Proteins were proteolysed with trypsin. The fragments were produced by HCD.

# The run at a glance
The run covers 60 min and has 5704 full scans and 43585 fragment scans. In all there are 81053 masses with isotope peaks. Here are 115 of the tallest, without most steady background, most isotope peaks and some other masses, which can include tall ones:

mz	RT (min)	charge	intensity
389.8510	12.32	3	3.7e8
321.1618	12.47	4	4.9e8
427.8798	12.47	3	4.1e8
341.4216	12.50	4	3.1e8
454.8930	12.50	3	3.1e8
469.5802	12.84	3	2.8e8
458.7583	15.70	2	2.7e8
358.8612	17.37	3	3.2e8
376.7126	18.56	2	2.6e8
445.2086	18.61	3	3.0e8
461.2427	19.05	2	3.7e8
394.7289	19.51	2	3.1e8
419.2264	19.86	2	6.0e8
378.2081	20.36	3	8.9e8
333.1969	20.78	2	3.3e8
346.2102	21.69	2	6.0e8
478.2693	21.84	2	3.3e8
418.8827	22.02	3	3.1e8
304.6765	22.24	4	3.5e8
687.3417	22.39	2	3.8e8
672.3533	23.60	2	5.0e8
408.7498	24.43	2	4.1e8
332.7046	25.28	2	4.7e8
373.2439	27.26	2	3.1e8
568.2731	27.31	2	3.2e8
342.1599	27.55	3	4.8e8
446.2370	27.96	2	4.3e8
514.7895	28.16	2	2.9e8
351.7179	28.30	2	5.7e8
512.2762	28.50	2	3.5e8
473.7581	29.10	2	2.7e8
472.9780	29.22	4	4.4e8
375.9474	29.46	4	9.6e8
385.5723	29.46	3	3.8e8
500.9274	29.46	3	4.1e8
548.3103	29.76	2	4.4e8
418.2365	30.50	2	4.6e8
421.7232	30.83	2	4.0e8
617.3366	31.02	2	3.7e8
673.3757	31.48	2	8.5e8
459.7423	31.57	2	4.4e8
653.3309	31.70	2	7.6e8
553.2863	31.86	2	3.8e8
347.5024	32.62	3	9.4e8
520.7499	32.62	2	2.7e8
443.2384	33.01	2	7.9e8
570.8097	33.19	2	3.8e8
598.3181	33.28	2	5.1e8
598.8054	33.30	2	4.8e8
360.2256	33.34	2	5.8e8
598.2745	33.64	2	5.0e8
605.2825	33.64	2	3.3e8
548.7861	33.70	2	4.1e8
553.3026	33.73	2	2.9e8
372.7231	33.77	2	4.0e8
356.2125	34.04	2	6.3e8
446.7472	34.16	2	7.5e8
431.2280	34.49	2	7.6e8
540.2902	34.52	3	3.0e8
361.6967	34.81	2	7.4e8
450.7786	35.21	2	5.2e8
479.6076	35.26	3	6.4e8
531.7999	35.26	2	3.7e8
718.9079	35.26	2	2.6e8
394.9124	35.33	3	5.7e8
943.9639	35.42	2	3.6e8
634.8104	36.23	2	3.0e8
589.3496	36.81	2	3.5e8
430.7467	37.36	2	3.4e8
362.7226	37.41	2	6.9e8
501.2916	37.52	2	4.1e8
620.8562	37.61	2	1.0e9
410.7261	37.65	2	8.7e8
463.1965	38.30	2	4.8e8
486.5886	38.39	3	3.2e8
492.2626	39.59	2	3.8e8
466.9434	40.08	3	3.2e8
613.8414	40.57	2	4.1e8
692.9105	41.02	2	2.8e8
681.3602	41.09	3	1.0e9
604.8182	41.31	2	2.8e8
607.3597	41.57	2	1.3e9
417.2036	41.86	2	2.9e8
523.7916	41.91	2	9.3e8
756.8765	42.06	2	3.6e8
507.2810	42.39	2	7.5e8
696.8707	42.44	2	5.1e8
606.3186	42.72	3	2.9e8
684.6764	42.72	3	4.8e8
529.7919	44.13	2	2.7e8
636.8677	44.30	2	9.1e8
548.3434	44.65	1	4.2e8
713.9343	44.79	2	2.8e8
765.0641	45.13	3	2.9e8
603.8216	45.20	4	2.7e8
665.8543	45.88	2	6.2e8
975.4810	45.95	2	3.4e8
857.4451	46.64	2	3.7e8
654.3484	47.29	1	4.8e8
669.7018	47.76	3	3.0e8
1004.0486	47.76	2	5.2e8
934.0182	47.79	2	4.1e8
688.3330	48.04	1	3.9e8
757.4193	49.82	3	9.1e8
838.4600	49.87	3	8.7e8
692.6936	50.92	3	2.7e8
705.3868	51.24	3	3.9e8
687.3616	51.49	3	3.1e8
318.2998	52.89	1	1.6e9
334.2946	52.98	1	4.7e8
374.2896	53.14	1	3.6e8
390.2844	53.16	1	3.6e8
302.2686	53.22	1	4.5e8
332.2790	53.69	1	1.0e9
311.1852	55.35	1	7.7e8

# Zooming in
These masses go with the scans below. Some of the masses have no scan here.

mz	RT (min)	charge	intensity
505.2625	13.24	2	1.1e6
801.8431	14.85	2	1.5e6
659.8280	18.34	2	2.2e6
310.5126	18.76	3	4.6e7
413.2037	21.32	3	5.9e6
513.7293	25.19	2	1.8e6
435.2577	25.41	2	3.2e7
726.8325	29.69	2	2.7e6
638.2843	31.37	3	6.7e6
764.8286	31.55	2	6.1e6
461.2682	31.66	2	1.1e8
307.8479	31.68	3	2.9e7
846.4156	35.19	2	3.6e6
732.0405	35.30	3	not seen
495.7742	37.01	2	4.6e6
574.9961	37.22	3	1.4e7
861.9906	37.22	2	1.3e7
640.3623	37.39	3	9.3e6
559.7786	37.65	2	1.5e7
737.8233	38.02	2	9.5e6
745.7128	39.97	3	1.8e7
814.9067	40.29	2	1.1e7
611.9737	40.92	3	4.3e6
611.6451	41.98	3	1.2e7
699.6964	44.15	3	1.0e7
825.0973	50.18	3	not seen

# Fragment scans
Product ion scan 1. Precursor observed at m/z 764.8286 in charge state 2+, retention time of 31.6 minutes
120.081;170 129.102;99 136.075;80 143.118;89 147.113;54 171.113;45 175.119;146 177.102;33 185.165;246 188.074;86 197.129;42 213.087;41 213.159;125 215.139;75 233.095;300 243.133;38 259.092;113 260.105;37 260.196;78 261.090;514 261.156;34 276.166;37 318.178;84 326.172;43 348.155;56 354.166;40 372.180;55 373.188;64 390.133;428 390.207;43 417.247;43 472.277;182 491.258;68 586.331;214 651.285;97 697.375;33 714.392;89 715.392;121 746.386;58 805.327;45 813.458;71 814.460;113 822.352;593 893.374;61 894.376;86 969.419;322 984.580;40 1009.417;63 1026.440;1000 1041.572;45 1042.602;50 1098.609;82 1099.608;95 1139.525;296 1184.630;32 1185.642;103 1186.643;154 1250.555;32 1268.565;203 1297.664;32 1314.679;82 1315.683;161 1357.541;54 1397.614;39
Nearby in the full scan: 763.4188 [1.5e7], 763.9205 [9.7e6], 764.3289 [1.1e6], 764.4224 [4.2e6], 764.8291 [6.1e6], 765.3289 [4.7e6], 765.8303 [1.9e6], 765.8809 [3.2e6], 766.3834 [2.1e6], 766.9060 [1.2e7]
Matched peaks: nothing assigned
Proposed sequence: no peptide assigned

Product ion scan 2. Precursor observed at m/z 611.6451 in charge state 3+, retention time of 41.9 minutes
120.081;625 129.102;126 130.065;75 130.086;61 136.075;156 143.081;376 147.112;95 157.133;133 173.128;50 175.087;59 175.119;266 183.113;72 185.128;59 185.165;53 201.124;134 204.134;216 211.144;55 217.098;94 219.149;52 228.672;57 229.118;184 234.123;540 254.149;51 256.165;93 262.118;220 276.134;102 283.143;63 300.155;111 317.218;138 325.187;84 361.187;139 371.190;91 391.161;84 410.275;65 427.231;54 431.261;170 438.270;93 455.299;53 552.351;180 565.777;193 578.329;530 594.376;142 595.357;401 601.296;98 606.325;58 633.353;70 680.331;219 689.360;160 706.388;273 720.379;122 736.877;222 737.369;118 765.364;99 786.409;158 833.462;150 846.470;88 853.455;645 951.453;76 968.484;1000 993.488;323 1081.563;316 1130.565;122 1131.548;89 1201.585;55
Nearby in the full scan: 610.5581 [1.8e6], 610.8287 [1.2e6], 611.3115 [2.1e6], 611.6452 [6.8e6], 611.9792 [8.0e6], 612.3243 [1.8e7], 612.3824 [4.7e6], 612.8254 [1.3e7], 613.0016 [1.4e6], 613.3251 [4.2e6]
Matched peaks: 175.119 = y1 | 606.325 = y5 | 720.379 = y6 | 833.462 = y7 | 993.488 = y8 | 1130.565 = y9 | 565.777 = y9²⁺ | 1201.585 = y10 | 601.296 = y10²⁺ | 680.331 = y12²⁺ | 736.877 = y13²⁺ | 786.409 = y14²⁺ | 262.118 = b2 | 361.187 = b3 | 234.123 = a2 | 120.081 = imm F
Proposed sequence: NFVLSAAHC[+57.0215]LNGLNFR, firm

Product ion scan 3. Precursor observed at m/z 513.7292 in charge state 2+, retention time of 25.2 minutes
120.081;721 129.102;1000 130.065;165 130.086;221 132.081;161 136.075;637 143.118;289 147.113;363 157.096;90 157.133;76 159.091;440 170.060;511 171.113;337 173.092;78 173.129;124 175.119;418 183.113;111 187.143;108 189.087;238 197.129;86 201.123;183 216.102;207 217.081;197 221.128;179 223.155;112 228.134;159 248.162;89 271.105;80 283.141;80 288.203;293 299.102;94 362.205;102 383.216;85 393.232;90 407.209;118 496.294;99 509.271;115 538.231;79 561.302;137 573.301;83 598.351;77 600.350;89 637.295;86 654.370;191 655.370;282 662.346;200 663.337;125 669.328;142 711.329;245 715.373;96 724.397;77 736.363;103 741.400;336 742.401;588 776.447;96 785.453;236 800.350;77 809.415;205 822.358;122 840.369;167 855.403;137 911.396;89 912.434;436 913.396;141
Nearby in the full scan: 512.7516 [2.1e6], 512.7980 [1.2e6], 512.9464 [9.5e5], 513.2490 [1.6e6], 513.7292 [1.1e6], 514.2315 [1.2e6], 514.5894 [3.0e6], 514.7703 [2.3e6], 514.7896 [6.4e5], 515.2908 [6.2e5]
Matched peaks: 147.113 = y1 | 248.162 = y2 | 362.205 = y3 | 509.271 = y4 | 711.329 = y6 | 840.369 = y7 | 129.102 = y1-H2O | 130.086 = y1-NH3 | 822.358 = y7-H2O | 120.081 = imm F | 159.091 = imm W
Proposed sequence: WESDFNTK, good

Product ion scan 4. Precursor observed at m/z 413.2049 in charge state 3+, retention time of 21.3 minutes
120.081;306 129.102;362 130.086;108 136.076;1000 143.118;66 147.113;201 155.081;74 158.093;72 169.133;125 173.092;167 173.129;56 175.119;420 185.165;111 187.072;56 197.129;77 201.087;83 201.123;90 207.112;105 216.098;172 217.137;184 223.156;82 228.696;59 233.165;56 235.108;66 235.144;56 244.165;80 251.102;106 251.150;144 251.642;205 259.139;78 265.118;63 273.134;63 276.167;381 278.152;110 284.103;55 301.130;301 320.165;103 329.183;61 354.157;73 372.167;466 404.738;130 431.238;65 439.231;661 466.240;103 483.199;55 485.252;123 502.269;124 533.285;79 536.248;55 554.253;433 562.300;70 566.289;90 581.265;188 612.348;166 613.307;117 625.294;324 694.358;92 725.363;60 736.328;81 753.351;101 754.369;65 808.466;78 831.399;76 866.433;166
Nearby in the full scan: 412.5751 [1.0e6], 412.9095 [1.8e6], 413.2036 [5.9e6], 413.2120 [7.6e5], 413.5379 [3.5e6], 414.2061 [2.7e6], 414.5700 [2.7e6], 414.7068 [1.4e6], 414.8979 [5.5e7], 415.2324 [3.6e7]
Matched peaks: 175.119 = y1 | 276.167 = y2 | 439.231 = y3 | 554.253 = y4 | 625.294 = y5 | 753.351 = y6 | 866.433 = y7 | 235.108 = b2 | 372.167 = b3 | 485.252 = b4 | 613.307 = b5 | 158.093 = y1-NH3 | 259.139 = y2-NH3 | 536.248 = y4-H2O | 736.328 = y6-NH3 | 354.157 = b3-H2O | 207.112 = a2 | 187.072 = internal-AD | 223.156 = internal-HL-CO | 251.150 = internal-HL | 265.118 = internal-YT | 273.134 = internal-YH-CO | 301.130 = internal-YH | 136.076 = imm Y
Proposed sequence: AYHLQADYTR, firm

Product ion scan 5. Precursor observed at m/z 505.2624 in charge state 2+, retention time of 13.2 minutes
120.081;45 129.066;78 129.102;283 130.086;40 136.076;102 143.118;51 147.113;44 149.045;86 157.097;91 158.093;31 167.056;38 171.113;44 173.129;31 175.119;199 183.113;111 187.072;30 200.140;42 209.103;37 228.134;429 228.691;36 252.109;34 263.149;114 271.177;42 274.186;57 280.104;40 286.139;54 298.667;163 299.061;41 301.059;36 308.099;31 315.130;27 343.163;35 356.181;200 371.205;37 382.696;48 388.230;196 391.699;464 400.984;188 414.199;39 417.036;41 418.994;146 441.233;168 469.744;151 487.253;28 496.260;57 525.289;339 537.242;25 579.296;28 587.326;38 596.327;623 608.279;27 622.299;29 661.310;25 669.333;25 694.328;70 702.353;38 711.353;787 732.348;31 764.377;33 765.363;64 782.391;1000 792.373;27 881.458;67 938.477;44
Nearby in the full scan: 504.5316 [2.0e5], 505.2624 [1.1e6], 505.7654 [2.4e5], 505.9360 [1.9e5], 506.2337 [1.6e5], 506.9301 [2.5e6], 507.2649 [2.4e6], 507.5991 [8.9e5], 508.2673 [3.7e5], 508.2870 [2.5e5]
Matched peaks: 175.119 = y1 | 274.186 = y2 | 388.230 = y3 | 525.289 = y4 | 596.327 = y5 | 298.667 = y5²⁺ | 711.353 = y6 | 356.181 = y6²⁺ | 782.391 = y7 | 391.699 = y7²⁺ | 881.458 = y8 | 441.233 = y8²⁺ | 938.477 = y9 | 469.744 = y9²⁺ | 129.066 = b2 | 228.134 = b3 | 414.199 = b5 | 622.299 = b7 | 158.093 = y1-NH3 | 371.205 = y3-NH3 | 579.296 = y5-NH3 | 694.328 = y6-NH3 | 764.377 = y7-H2O | 765.363 = y7-NH3 | 382.696 = y7-H2O²⁺ | 200.140 = a3 | 496.260 = p-H2O²⁺ | 129.102 = internal-GV-CO | 143.118 = internal-VA-CO | 157.097 = internal-GV | 171.113 = internal-VA | 187.072 = internal-AD | 209.103 = internal-AH | 252.109 = internal-HN | 286.139 = internal-VAD | 343.163 = internal-GVAD
Proposed sequence: AGVADAHNVR, firm

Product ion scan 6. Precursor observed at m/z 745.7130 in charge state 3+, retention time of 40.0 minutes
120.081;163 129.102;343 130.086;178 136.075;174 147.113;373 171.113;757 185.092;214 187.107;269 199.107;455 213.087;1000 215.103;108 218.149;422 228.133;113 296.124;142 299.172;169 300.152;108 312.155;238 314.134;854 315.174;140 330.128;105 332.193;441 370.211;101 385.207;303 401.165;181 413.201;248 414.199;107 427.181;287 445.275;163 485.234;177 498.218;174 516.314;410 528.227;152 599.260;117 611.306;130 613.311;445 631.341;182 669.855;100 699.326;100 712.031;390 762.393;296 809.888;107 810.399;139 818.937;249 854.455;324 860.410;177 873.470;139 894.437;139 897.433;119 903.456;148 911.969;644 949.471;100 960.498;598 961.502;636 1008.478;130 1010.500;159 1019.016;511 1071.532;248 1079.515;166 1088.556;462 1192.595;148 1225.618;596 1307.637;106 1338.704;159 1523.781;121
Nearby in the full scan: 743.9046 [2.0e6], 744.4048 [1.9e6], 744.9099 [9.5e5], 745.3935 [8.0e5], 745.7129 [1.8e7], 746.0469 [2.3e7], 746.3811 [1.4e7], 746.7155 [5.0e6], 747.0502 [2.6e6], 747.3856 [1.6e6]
Matched peaks: 147.113 = y1 | 218.149 = y2 | 332.193 = y3 | 445.275 = y4 | 516.314 = y5 | 631.341 = y6 | 873.470 = y8 | 960.498 = y9 | 1088.556 = y10 | 1225.618 = y11 | 613.311 = y11²⁺ | 1338.704 = y12 | 669.855 = y12²⁺ | 1523.781 = y14 | 762.393 = y14²⁺ | 818.937 = y15²⁺ | 854.455 = y16²⁺ | 911.969 = y17²⁺ | 961.502 = y18²⁺ | 1019.016 = y19²⁺ | 712.031 = y20³⁺ | 199.107 = b2 | 314.134 = b3 | 413.201 = b4 | 528.227 = b5 | 599.260 = b6 | 897.433 = b9 | 860.410 = b16²⁺ | 129.102 = y1-H2O | 130.086 = y1-NH3 | 1071.532 = y10-NH3 | 903.456 = y17-NH3²⁺ | 296.124 = b3-H2O | 171.113 = a2 | 385.207 = a4 | 185.092 = internal-PD-CO | 187.107 = internal-DV-CO | 213.087 = internal-PD | 215.103 = internal-DV | 228.133 = internal-IN | 299.172 = internal-AIN | 300.152 = internal-DAI | 312.155 = internal-PDV | 330.128 = internal-DVD | 370.211 = internal-AINA | 401.165 = internal-DVDA | 414.199 = internal-DAIN | 427.181 = internal-PDVD | 498.218 = internal-PDVDA | 611.306 = internal-PDVDAI
Proposed sequence: TPDVDAINALHQSELDALNAK, firm

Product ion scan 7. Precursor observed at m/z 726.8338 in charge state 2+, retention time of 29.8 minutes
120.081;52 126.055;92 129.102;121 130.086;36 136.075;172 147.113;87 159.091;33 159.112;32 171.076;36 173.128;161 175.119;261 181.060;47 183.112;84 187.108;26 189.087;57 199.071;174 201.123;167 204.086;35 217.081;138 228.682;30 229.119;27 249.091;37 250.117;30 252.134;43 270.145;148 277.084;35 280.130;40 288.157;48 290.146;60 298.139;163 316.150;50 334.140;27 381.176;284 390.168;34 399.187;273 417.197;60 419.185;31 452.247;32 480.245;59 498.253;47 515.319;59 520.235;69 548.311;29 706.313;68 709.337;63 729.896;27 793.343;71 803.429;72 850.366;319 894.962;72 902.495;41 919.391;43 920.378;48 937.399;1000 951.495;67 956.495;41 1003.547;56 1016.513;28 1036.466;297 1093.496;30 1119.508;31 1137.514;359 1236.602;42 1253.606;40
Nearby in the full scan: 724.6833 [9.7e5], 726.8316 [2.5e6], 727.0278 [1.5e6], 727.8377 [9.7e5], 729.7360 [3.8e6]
Matched peaks: 175.119 = y1 | 290.146 = y2 | 419.185 = y3 | 520.235 = y4 | 706.313 = y5 | 793.343 = y6 | 850.366 = y7 | 937.399 = y8 | 1036.466 = y9 | 1137.514 = y10 | 217.081 = b2 | 316.150 = b3 | 417.197 = b4 | 919.391 = y8-H2O | 920.378 = y8-NH3 | 1119.508 = y10-H2O | 199.071 = b2-H2O | 298.139 = b3-H2O | 399.187 = b4-H2O | 498.253 = b5-H2O | 189.087 = a2 | 288.157 = a3 | 159.112 = internal-SV-CO | 173.128 = internal-VT-CO | 183.112 = internal-VT-H2O | 187.108 = internal-SV | 201.123 = internal-VT | 159.091 = imm W
Proposed sequence: ESVTVSGSWTEDR, firm

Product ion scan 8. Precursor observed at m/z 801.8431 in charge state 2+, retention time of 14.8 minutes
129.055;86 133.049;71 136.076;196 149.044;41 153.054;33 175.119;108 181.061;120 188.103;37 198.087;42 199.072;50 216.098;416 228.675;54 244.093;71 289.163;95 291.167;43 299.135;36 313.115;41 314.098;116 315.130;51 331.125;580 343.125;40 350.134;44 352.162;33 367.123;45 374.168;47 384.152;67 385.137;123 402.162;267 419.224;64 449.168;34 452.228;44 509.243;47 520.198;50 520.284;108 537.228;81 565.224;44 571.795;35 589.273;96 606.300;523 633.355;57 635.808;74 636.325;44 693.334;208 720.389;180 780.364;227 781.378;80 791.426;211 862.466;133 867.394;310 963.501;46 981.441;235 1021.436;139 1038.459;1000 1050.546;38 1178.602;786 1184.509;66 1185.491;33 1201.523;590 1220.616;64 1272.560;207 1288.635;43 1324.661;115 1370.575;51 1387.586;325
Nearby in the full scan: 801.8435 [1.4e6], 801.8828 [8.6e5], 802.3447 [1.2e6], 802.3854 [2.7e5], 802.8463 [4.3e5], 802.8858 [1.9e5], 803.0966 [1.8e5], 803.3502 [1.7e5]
Matched peaks: 175.119 = y1 | 289.163 = y2 | 452.228 = y3 | 509.243 = y4 | 606.300 = y5 | 693.334 = y6 | 780.364 = y7 | 867.394 = y8 | 981.441 = y9 | 1038.459 = y10 | 1201.523 = y11 | 1272.560 = y12 | 1387.586 = y13 | 216.098 = b2 | 331.125 = b3 | 402.162 = b4 | 565.224 = b5 | 589.273 = y5-NH3 | 1021.436 = y10-NH3 | 198.087 = b2-H2O | 199.072 = b2-NH3 | 313.115 = b3-H2O | 314.098 = b3-NH3 | 384.152 = b4-H2O | 385.137 = b4-NH3 | 188.103 = a2 | 374.168 = a4 | 537.228 = a5 | 244.093 = internal-QD | 315.130 = internal-QDA | 350.134 = internal-DAY | 136.076 = imm Y
Proposed sequence: SQDAYGNSSSPGYNR, firm

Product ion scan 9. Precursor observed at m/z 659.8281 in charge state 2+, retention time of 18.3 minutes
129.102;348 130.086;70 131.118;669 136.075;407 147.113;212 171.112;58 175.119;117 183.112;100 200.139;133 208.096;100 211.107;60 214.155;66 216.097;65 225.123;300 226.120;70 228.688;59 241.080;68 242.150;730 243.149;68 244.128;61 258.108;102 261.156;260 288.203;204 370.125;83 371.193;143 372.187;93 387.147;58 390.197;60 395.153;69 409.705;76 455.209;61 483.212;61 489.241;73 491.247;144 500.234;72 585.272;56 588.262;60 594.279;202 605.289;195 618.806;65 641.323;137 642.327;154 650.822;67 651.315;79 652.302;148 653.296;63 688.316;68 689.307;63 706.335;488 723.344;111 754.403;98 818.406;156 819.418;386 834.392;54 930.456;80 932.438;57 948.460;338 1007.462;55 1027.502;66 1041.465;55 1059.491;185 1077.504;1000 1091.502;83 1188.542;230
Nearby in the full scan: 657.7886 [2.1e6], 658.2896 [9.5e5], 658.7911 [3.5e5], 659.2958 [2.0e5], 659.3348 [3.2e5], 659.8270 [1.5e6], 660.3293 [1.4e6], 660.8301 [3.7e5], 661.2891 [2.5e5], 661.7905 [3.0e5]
Matched peaks: nothing assigned
Proposed sequence: none found

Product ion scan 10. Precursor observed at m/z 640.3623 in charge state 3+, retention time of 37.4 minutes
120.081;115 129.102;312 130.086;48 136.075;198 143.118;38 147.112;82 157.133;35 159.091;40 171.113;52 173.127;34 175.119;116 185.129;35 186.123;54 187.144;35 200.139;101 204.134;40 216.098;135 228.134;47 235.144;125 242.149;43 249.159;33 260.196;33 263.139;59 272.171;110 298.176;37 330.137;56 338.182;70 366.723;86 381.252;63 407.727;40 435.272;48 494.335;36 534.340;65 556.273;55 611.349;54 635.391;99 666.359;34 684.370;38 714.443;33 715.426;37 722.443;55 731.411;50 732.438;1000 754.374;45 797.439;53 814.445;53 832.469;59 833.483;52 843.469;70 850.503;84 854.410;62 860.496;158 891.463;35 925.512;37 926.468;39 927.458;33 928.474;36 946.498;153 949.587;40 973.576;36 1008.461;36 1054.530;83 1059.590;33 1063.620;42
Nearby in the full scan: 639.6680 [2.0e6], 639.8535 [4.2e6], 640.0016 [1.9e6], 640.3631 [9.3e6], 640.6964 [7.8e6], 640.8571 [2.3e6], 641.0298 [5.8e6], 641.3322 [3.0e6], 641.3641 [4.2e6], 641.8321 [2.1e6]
Matched peaks: 175.119 = y1 | 435.272 = y3 | 534.340 = y4 | 635.391 = y5 | 732.438 = y6 | 366.723 = y6²⁺ | 860.496 = y7 | 973.576 = y8 | 263.139 = b2 | 731.411 = b7 | 946.498 = b9 | 1059.590 = b10 | 843.469 = y7-NH3 | 814.445 = b8-H2O | 407.727 = b8-H2O²⁺ | 928.474 = b9-H2O | 684.370 = b13-H2O²⁺ | 235.144 = a2 | 200.139 = internal-NL-CO | 216.098 = internal-TN | 228.134 = internal-NL | 242.149 = internal-LQ | 298.176 = internal-PTV | 556.273 = internal-PATATN | 120.081 = imm F | 136.075 = imm Y
Proposed sequence: YVKPATATNLQPTVLFR, firm

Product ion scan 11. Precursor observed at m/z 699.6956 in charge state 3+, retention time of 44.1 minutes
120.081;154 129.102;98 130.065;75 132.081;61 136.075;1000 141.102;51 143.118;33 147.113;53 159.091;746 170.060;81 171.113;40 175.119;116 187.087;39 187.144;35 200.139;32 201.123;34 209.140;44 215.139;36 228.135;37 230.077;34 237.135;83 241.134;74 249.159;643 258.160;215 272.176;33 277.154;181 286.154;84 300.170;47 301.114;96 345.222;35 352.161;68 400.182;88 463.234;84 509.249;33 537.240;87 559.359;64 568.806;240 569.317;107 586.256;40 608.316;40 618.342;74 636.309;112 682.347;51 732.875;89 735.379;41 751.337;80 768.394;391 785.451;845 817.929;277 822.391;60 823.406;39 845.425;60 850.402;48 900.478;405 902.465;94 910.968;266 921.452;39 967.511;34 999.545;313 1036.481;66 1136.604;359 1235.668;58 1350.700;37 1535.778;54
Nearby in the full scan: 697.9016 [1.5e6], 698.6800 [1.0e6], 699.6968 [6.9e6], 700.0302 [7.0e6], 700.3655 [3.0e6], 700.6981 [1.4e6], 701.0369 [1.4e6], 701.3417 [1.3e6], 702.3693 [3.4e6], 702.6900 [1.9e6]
Matched peaks: 175.119 = y1 | 345.222 = y3 | 559.359 = y5 | 785.451 = y7 | 900.478 = y8 | 999.545 = y9 | 1136.604 = y10 | 568.806 = y10²⁺ | 1235.668 = y11 | 618.342 = y11²⁺ | 1350.700 = y12 | 732.875 = y13²⁺ | 1535.778 = y14 | 768.394 = y14²⁺ | 817.929 = y15²⁺ | 910.968 = y16²⁺ | 967.511 = y17²⁺ | 277.154 = b2 | 463.234 = b3 | 249.159 = a2 | 143.118 = internal-VA-CO | 171.113 = internal-VA | 187.144 = internal-TL-CO | 209.140 = internal-VH-CO | 215.139 = internal-TL | 230.077 = internal-ND | 237.135 = internal-VH | 258.160 = internal-WV-CO | 272.176 = internal-LW-CO | 286.154 = internal-WV | 300.170 = internal-LW | 301.114 = internal-AND | 352.161 = internal-DVH | 400.182 = internal-VAND | 136.075 = imm Y | 159.091 = imm W
Proposed sequence: YLWVANDVHVDPETLGLR, firm

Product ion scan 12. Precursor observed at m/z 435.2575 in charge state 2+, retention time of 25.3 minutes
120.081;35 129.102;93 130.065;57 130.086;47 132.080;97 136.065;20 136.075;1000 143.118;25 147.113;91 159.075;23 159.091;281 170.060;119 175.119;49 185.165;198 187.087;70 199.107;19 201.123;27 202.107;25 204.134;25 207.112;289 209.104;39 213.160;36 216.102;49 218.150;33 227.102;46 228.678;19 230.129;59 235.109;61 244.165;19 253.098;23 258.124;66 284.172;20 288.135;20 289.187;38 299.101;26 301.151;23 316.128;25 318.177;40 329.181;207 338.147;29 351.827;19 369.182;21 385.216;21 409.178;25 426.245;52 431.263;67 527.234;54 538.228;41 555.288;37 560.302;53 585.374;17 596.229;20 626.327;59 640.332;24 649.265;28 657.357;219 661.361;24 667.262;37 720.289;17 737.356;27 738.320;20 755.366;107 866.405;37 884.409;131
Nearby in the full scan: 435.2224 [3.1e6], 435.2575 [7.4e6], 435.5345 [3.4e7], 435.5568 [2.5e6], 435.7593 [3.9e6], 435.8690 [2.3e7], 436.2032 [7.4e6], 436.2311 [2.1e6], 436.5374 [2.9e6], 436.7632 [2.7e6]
Matched peaks: 147.113 = y1 | 204.134 = y2 | 318.177 = y3 | 431.263 = y4 | 560.302 = y5 | 657.357 = y6 | 329.181 = y6²⁺ | 213.160 = b2 | 129.102 = y1-H2O | 130.086 = y1-NH3 | 301.151 = y3-NH3 | 640.332 = y6-NH3 | 185.165 = a2
Proposed sequence: VIPELNGK, fair; else VLPELNGK, speculative

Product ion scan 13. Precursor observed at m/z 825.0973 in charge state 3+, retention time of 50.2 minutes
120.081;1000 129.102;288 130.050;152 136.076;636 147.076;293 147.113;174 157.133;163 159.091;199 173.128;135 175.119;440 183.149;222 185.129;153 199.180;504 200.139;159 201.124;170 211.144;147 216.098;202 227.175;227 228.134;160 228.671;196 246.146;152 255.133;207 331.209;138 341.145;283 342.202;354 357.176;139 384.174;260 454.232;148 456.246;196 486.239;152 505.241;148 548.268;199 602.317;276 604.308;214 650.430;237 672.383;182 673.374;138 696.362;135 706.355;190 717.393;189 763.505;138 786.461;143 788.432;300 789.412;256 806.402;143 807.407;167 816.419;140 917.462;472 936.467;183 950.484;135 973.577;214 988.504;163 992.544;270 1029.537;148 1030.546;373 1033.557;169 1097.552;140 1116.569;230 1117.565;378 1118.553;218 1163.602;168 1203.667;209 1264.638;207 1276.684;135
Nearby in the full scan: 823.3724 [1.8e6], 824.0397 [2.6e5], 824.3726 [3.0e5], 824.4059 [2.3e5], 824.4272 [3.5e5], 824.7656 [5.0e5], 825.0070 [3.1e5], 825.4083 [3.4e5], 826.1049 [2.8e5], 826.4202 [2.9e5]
Matched peaks: 175.119 = y1 | 505.241 = y4 | 604.308 = y5 | 717.393 = y6 | 788.432 = y7 | 917.462 = y8 | 1030.546 = y9 | 706.355 = y19³⁺ | 988.504 = b9 | 1163.602 = y21-NH3²⁺ | 341.145 = internal-PEN | 342.202 = internal-IVE | 357.176 = internal-ENL | 454.232 = internal-PENL | 696.362 = internal-PENLIE | 136.076 = imm Y
Proposed sequence: QLLANYADVPENLIEAIVESNR via the M+2 peak, good

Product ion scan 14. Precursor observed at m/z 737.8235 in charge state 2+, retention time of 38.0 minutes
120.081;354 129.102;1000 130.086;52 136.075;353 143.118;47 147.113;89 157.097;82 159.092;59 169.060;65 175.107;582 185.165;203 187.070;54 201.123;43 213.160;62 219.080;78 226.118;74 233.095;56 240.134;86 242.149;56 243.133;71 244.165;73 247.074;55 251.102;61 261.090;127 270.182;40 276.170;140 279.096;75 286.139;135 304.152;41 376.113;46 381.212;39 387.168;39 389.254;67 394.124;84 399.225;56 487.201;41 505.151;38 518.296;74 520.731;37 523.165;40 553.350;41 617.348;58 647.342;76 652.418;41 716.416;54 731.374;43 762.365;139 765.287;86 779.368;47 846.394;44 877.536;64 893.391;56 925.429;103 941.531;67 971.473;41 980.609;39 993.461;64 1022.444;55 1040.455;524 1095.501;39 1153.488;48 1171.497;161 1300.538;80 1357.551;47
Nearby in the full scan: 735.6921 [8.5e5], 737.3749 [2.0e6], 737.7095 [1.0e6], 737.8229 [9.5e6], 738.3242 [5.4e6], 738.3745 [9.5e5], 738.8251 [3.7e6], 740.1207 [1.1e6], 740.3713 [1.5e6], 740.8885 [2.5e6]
Matched peaks: 175.107 = y2 | 304.152 = y3 | 276.170 = b2 | 389.254 = b3 | 518.296 = b4 | 647.342 = b5 | 762.365 = b6 | 925.429 = b7 | 1040.455 = b8 | 520.731 = b8²⁺ | 1171.497 = b9 | 1300.538 = b10 | 1357.551 = b11 | 157.097 = y2-H2O | 286.139 = y3-H2O | 1022.444 = b8-H2O | 1153.488 = b9-H2O | 169.060 = internal-EG-H2O | 187.070 = internal-EG | 219.080 = internal-DM-CO | 233.095 = internal-ME-CO | 243.133 = internal-LE | 247.074 = internal-DM | 251.102 = internal-DY-CO | 261.090 = internal-ME | 279.096 = internal-DY | 376.113 = internal-DME | 394.124 = internal-DYD | 487.201 = internal-LEED | 523.165 = internal-EDYD | 120.081 = imm F | 136.075 = imm Y
Proposed sequence: FKLEEDYDMEGV, firm

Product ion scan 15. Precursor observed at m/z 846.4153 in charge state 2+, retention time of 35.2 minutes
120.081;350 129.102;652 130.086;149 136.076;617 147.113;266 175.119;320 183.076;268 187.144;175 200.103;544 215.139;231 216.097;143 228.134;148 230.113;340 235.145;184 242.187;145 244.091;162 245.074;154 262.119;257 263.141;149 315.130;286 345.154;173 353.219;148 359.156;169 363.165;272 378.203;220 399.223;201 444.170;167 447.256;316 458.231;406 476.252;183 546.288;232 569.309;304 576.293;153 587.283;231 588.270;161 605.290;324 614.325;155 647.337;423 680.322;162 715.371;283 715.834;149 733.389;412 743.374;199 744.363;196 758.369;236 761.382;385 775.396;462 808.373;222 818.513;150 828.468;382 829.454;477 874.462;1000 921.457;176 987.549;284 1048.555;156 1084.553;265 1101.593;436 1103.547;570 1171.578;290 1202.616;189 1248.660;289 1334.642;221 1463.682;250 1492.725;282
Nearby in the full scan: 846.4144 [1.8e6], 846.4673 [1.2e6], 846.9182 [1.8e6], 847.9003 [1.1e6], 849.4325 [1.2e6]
Matched peaks: 147.113 = y1 | 447.256 = y4 | 576.293 = y5 | 647.337 = y6 | 775.396 = y7 | 874.462 = y8 | 987.549 = y9 | 1101.593 = y10 | 1248.660 = y11 | 1492.725 = y13 | 200.103 = b2 | 315.130 = b3 | 444.170 = b4 | 129.102 = y1-H2O | 130.086 = y1-NH3 | 758.369 = y7-NH3 | 1084.553 = y10-NH3 | 183.076 = b2-NH3 | 120.081 = imm F
Proposed sequence: AQDEFNIVQAESNVK, firm
Probable second peptide in the scan: TQEYSGSTYLVASMR [z=2] - 175.119 = y1 | 230.113 = b2 | 359.156 = b3 | 1171.578 = y11 | 1334.642 = y12 | 1463.682 = y13

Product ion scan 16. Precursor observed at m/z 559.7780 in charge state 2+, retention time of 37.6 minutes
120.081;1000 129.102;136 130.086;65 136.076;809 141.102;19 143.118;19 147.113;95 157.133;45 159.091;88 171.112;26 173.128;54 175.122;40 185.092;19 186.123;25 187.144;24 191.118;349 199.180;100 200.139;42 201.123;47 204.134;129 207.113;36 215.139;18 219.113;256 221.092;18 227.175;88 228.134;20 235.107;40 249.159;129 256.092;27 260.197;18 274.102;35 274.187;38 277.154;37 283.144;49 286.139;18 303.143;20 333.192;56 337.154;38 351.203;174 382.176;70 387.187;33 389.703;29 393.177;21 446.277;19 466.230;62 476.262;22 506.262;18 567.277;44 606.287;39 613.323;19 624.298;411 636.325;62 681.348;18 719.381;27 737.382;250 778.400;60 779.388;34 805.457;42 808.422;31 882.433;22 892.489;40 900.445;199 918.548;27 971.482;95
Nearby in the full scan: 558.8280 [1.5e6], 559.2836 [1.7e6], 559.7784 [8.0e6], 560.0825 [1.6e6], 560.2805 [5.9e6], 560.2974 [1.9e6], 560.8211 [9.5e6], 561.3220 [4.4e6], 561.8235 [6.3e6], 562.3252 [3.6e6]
Matched peaks: 147.113 = y1 | 737.382 = y7 | 900.445 = y8 | 219.113 = b2 | 382.176 = b3 | 624.298 = b5 | 129.102 = y1-H2O | 130.086 = y1-NH3 | 882.433 = y8-H2O | 606.287 = b5-H2O | 191.118 = a2 | 207.113 = internal-FS-CO | 235.107 = internal-FS | 249.159 = internal-YL-CO | 277.154 = internal-YL | 120.081 = imm F | 136.076 = imm Y
Proposed sequence: AFYLEGGFSK, good

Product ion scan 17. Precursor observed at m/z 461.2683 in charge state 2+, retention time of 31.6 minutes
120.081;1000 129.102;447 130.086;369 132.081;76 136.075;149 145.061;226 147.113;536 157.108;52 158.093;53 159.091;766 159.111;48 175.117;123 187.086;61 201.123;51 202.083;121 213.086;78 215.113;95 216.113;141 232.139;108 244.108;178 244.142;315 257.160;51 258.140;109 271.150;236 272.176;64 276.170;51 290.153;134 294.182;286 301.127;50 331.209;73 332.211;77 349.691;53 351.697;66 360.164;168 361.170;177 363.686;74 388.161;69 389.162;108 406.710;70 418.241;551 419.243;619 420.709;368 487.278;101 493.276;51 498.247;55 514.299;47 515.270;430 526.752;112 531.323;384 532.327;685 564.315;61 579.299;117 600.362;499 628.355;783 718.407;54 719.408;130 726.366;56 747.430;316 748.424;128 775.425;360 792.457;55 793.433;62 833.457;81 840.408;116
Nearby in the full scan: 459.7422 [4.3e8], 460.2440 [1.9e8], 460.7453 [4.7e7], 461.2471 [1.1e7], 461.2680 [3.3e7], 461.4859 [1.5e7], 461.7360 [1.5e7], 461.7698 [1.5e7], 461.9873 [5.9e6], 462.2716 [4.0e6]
Matched peaks: 147.113 = y1 | 294.182 = y2 | 271.150 = b2 | 515.270 = b4 | 258.140 = b4²⁺ | 628.355 = b5 | 775.425 = b6 | 129.102 = y1-H2O | 130.086 = y1-NH3 | 276.170 = y2-H2O | 498.247 = b4-NH3 | 487.278 = a4 | 600.362 = a5 | 747.430 = a6 | 120.081 = imm F
Proposed sequence: RNPFLFK, good

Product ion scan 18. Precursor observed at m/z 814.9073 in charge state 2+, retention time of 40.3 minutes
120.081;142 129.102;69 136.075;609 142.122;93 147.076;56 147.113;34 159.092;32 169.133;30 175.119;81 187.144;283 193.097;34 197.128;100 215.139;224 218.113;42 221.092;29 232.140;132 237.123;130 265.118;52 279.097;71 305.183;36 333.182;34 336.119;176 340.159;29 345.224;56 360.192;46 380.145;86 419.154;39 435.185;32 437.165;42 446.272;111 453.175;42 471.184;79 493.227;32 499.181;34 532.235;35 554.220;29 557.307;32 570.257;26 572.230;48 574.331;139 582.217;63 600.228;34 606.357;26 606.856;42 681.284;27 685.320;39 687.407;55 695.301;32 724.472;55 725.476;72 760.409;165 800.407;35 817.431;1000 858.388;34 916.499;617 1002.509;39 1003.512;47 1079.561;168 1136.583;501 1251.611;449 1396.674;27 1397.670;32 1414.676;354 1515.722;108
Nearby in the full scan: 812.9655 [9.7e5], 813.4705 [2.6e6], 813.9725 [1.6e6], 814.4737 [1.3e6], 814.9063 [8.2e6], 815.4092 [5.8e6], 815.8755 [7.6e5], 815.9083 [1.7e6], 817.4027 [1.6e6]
Matched peaks: 175.119 = y1 | 232.140 = y2 | 345.224 = y3 | 446.272 = y4 | 574.331 = y5 | 760.409 = y6 | 817.431 = y7 | 916.499 = y8 | 1079.561 = y9 | 1136.583 = y10 | 1251.611 = y11 | 1414.676 = y12 | 1515.722 = y13 | 215.139 = b2 | 493.227 = b4 | 1397.670 = b12 | 557.307 = y5-NH3 | 800.407 = y7-NH3 | 1396.674 = y12-H2O | 197.128 = b2-H2O | 360.192 = b3-H2O | 532.235 = b5-H2O | 695.301 = b6-H2O | 187.144 = a2 | 193.097 = internal-GY-CO | 221.092 = internal-GY | 237.123 = internal-TY-CO | 265.118 = internal-TY | 279.097 = internal-YD | 336.119 = internal-YDG | 380.145 = internal-TYD | 435.185 = internal-DGYV | 437.165 = internal-TYDG | 499.181 = internal-YDGY | 136.075 = imm Y | 159.092 = imm W
Proposed sequence: ITYDGYVGWQTLGR, firm

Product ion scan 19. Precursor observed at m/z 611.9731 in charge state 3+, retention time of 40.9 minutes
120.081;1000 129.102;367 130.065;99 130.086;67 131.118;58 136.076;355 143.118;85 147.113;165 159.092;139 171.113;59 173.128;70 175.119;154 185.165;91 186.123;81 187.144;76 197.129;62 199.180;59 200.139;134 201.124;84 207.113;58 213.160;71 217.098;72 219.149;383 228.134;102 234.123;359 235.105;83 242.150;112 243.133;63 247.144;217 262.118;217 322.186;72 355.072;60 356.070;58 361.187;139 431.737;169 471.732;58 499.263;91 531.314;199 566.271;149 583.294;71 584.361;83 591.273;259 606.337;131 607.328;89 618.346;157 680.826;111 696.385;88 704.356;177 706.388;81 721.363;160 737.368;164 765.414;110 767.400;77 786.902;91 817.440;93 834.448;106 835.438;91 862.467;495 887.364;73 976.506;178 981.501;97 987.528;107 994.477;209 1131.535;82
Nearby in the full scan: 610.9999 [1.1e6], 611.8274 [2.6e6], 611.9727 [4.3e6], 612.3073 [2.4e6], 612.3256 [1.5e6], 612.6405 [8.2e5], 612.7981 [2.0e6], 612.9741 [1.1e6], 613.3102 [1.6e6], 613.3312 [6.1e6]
Relative to scan 2, the neutral mass is about 0.98 Da heavier. Shared peaks include that scan's b2, b3, y1 and y5. Shifted by that mass, divided by the ion's charge: scan 2's y6 to 721.363, y7 to 834.448, y8 to 994.477, y9 to 1131.535, y9²⁺ to 566.271.
Matched peaks: 175.119 = y1 | 322.186 = y2 | 606.337 = y5 | 721.363 = y6 | 834.448 = y7 | 994.477 = y8 | 1131.535 = y9 | 566.271 = y9²⁺ | 680.826 = y12²⁺ | 737.368 = y13²⁺ | 786.902 = y14²⁺ | 262.118 = b2 | 361.187 = b3 | 234.123 = a2 | 120.081 = imm F
Proposed sequence: NFVLSAAHC[+57.0215]LN[+0.9840]GLNFR, firm

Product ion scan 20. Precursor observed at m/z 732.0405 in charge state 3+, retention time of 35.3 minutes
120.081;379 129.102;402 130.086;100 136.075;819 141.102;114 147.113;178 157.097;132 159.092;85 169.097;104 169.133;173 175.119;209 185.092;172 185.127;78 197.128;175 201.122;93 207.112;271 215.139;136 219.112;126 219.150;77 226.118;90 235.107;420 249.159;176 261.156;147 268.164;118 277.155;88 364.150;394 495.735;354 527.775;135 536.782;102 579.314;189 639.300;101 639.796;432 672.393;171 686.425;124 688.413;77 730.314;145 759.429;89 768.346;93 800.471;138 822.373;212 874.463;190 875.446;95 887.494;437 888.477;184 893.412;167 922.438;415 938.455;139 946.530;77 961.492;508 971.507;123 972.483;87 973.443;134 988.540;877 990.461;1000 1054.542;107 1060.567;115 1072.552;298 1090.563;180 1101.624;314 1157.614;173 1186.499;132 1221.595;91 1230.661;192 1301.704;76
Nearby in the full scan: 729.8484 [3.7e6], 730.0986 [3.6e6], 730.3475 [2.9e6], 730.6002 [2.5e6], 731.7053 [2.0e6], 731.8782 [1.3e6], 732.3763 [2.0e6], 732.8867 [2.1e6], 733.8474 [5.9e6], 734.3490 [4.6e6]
Matched peaks: 147.113 = y1 | 261.156 = y2 | 822.373 = y7 | 893.412 = y8 | 990.461 = y9 | 495.735 = y9²⁺ | 672.393 = b6 | 759.429 = b7 | 888.477 = b8 | 1090.563 = b10 | 129.102 = y1-H2O | 130.086 = y1-NH3 | 973.443 = y9-NH3 | 157.097 = b3-H2O²⁺ | 971.507 = b9-H2O | 972.483 = b9-NH3 | 1072.552 = b10-H2O | 536.782 = b10-H2O²⁺ | 226.118 = internal-PAG | 120.081 = imm F
Proposed sequence: KTTDLLSETTIPAGQNFDNK via the M+1 peak, firm

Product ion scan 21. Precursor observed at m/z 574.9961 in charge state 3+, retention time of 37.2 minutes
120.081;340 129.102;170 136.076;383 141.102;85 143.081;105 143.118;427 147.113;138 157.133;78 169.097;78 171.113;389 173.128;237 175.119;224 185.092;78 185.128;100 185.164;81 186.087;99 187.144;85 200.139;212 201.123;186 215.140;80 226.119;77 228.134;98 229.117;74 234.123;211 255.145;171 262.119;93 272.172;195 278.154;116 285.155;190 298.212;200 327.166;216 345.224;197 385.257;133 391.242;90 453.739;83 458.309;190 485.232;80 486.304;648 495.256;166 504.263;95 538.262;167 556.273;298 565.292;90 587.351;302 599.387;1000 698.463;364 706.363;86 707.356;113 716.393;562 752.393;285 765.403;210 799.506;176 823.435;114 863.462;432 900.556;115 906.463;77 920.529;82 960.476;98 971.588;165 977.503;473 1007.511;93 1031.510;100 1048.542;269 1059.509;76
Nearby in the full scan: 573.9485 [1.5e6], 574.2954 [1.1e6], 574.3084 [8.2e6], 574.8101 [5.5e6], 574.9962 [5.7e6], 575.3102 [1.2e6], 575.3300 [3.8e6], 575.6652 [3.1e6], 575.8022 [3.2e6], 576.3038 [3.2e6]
Matched peaks: 175.119 = y1 | 272.172 = y2 | 385.257 = y3 | 486.304 = y4 | 599.387 = y5 | 698.463 = y6 | 799.506 = y7 | 900.556 = y8 | 971.588 = y9 | 169.097 = b2 | 485.232 = b5 | 556.273 = b6 | 752.393 = b8 | 823.435 = b9 | 255.145 = y2-NH3 | 538.262 = b6-H2O | 906.463 = b10-H2O | 1007.511 = b11-H2O | 141.102 = a2 | 327.166 = internal-PQT
Proposed sequence: APQTSAPVATTVITIPR, firm

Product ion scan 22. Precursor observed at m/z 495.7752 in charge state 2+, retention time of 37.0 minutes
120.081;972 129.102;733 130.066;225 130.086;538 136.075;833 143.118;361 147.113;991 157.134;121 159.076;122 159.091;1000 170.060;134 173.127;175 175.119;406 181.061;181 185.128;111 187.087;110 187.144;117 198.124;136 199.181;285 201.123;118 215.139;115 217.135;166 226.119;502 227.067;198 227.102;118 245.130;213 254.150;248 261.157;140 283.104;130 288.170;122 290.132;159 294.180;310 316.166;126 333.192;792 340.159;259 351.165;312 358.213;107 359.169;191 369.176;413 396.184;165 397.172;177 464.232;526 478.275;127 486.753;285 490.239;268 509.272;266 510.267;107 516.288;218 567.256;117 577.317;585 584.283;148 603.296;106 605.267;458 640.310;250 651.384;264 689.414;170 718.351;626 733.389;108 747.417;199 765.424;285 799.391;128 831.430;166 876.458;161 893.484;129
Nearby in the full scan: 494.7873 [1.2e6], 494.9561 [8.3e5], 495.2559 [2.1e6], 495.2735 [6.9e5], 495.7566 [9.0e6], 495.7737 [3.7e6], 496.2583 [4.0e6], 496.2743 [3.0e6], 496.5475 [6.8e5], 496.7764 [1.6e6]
Matched peaks: 147.113 = y1 | 294.180 = y2 | 651.384 = y5 | 765.424 = y6 | 893.484 = y7 | 226.119 = b2 | 340.159 = b3 | 584.283 = b5 | 129.102 = y1-H2O | 130.086 = y1-NH3 | 876.458 = y7-NH3 | 567.256 = b5-NH3 | 198.124 = a2 | 358.213 = internal-PFI | 359.169 = internal-NPF | 120.081 = imm F
Proposed sequence: PQNPFIFK, firm

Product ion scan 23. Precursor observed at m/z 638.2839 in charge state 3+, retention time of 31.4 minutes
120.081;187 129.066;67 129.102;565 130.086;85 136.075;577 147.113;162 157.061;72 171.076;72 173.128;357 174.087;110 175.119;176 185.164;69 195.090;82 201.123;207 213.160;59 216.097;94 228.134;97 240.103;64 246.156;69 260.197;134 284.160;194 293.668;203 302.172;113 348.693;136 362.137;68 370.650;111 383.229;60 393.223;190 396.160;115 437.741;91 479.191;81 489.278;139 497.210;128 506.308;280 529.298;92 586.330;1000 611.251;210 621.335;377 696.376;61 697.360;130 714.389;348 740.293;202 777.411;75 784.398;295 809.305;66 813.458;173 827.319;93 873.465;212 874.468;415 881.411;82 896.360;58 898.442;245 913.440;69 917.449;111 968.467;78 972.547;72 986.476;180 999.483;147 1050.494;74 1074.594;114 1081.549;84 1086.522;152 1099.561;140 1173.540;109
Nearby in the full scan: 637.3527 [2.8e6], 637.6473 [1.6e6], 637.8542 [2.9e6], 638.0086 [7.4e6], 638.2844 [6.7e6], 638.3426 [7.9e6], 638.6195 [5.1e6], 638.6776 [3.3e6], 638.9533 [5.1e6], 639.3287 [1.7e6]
Matched peaks: 175.119 = y1 | 246.156 = y2 | 393.223 = y3 | 506.308 = y4 | 621.335 = y5 | 784.398 = y6 | 898.442 = y7 | 999.483 = y8 | 1086.522 = y9 | 1173.540 = y10 | 195.090 = b2 | 396.160 = b4 | 497.210 = b5 | 611.251 = b6 | 740.293 = b7 | 370.650 = b7²⁺ | 827.319 = b8 | 489.278 = y4-NH3 | 881.411 = y7-NH3 | 479.191 = b5-H2O | 240.103 = b5-H2O²⁺ | 362.137 = b7-NH3²⁺ | 809.305 = b8-H2O | 896.360 = b9-H2O | 216.097 = internal-NT | 120.081 = imm F | 136.075 = imm Y
Proposed sequence: HGSNTNESSTNYDIFAR, firm

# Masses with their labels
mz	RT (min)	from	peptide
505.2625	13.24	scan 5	AGVADAHNVR
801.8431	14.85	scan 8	SQDAYGNSSSPGYNR
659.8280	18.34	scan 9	no label
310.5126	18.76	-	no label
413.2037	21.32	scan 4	AYHLQADYTR
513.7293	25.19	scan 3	WESDFNTK
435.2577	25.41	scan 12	VIPELNGK (I or L uncertain)
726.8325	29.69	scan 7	ESVTVSGSWTEDR
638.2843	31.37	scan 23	HGSNTNESSTNYDIFAR
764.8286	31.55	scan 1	no label
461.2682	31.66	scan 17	RNPFLFK
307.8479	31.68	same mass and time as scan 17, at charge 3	RNPFLFK
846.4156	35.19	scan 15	AQDEFNIVQAESNVK
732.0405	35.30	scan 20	KTTDLLSETTIPAGQNFDNK via the M+1 peak
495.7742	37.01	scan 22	PQNPFIFK
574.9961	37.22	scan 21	APQTSAPVATTVITIPR
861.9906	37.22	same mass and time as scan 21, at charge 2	APQTSAPVATTVITIPR
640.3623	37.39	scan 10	YVKPATATNLQPTVLFR
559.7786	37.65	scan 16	AFYLEGGFSK
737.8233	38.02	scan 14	FKLEEDYDMEGV
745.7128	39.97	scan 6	TPDVDAINALHQSELDALNAK
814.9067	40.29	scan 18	ITYDGYVGWQTLGR
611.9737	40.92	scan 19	NFVLSAAHC[+57.0215]LN[+0.9840]GLNFR
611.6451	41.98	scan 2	NFVLSAAHC[+57.0215]LNGLNFR
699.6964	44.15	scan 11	YLWVANDVHVDPETLGLR
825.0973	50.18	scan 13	QLLANYADVPENLIEAIVESNR via the M+2 peak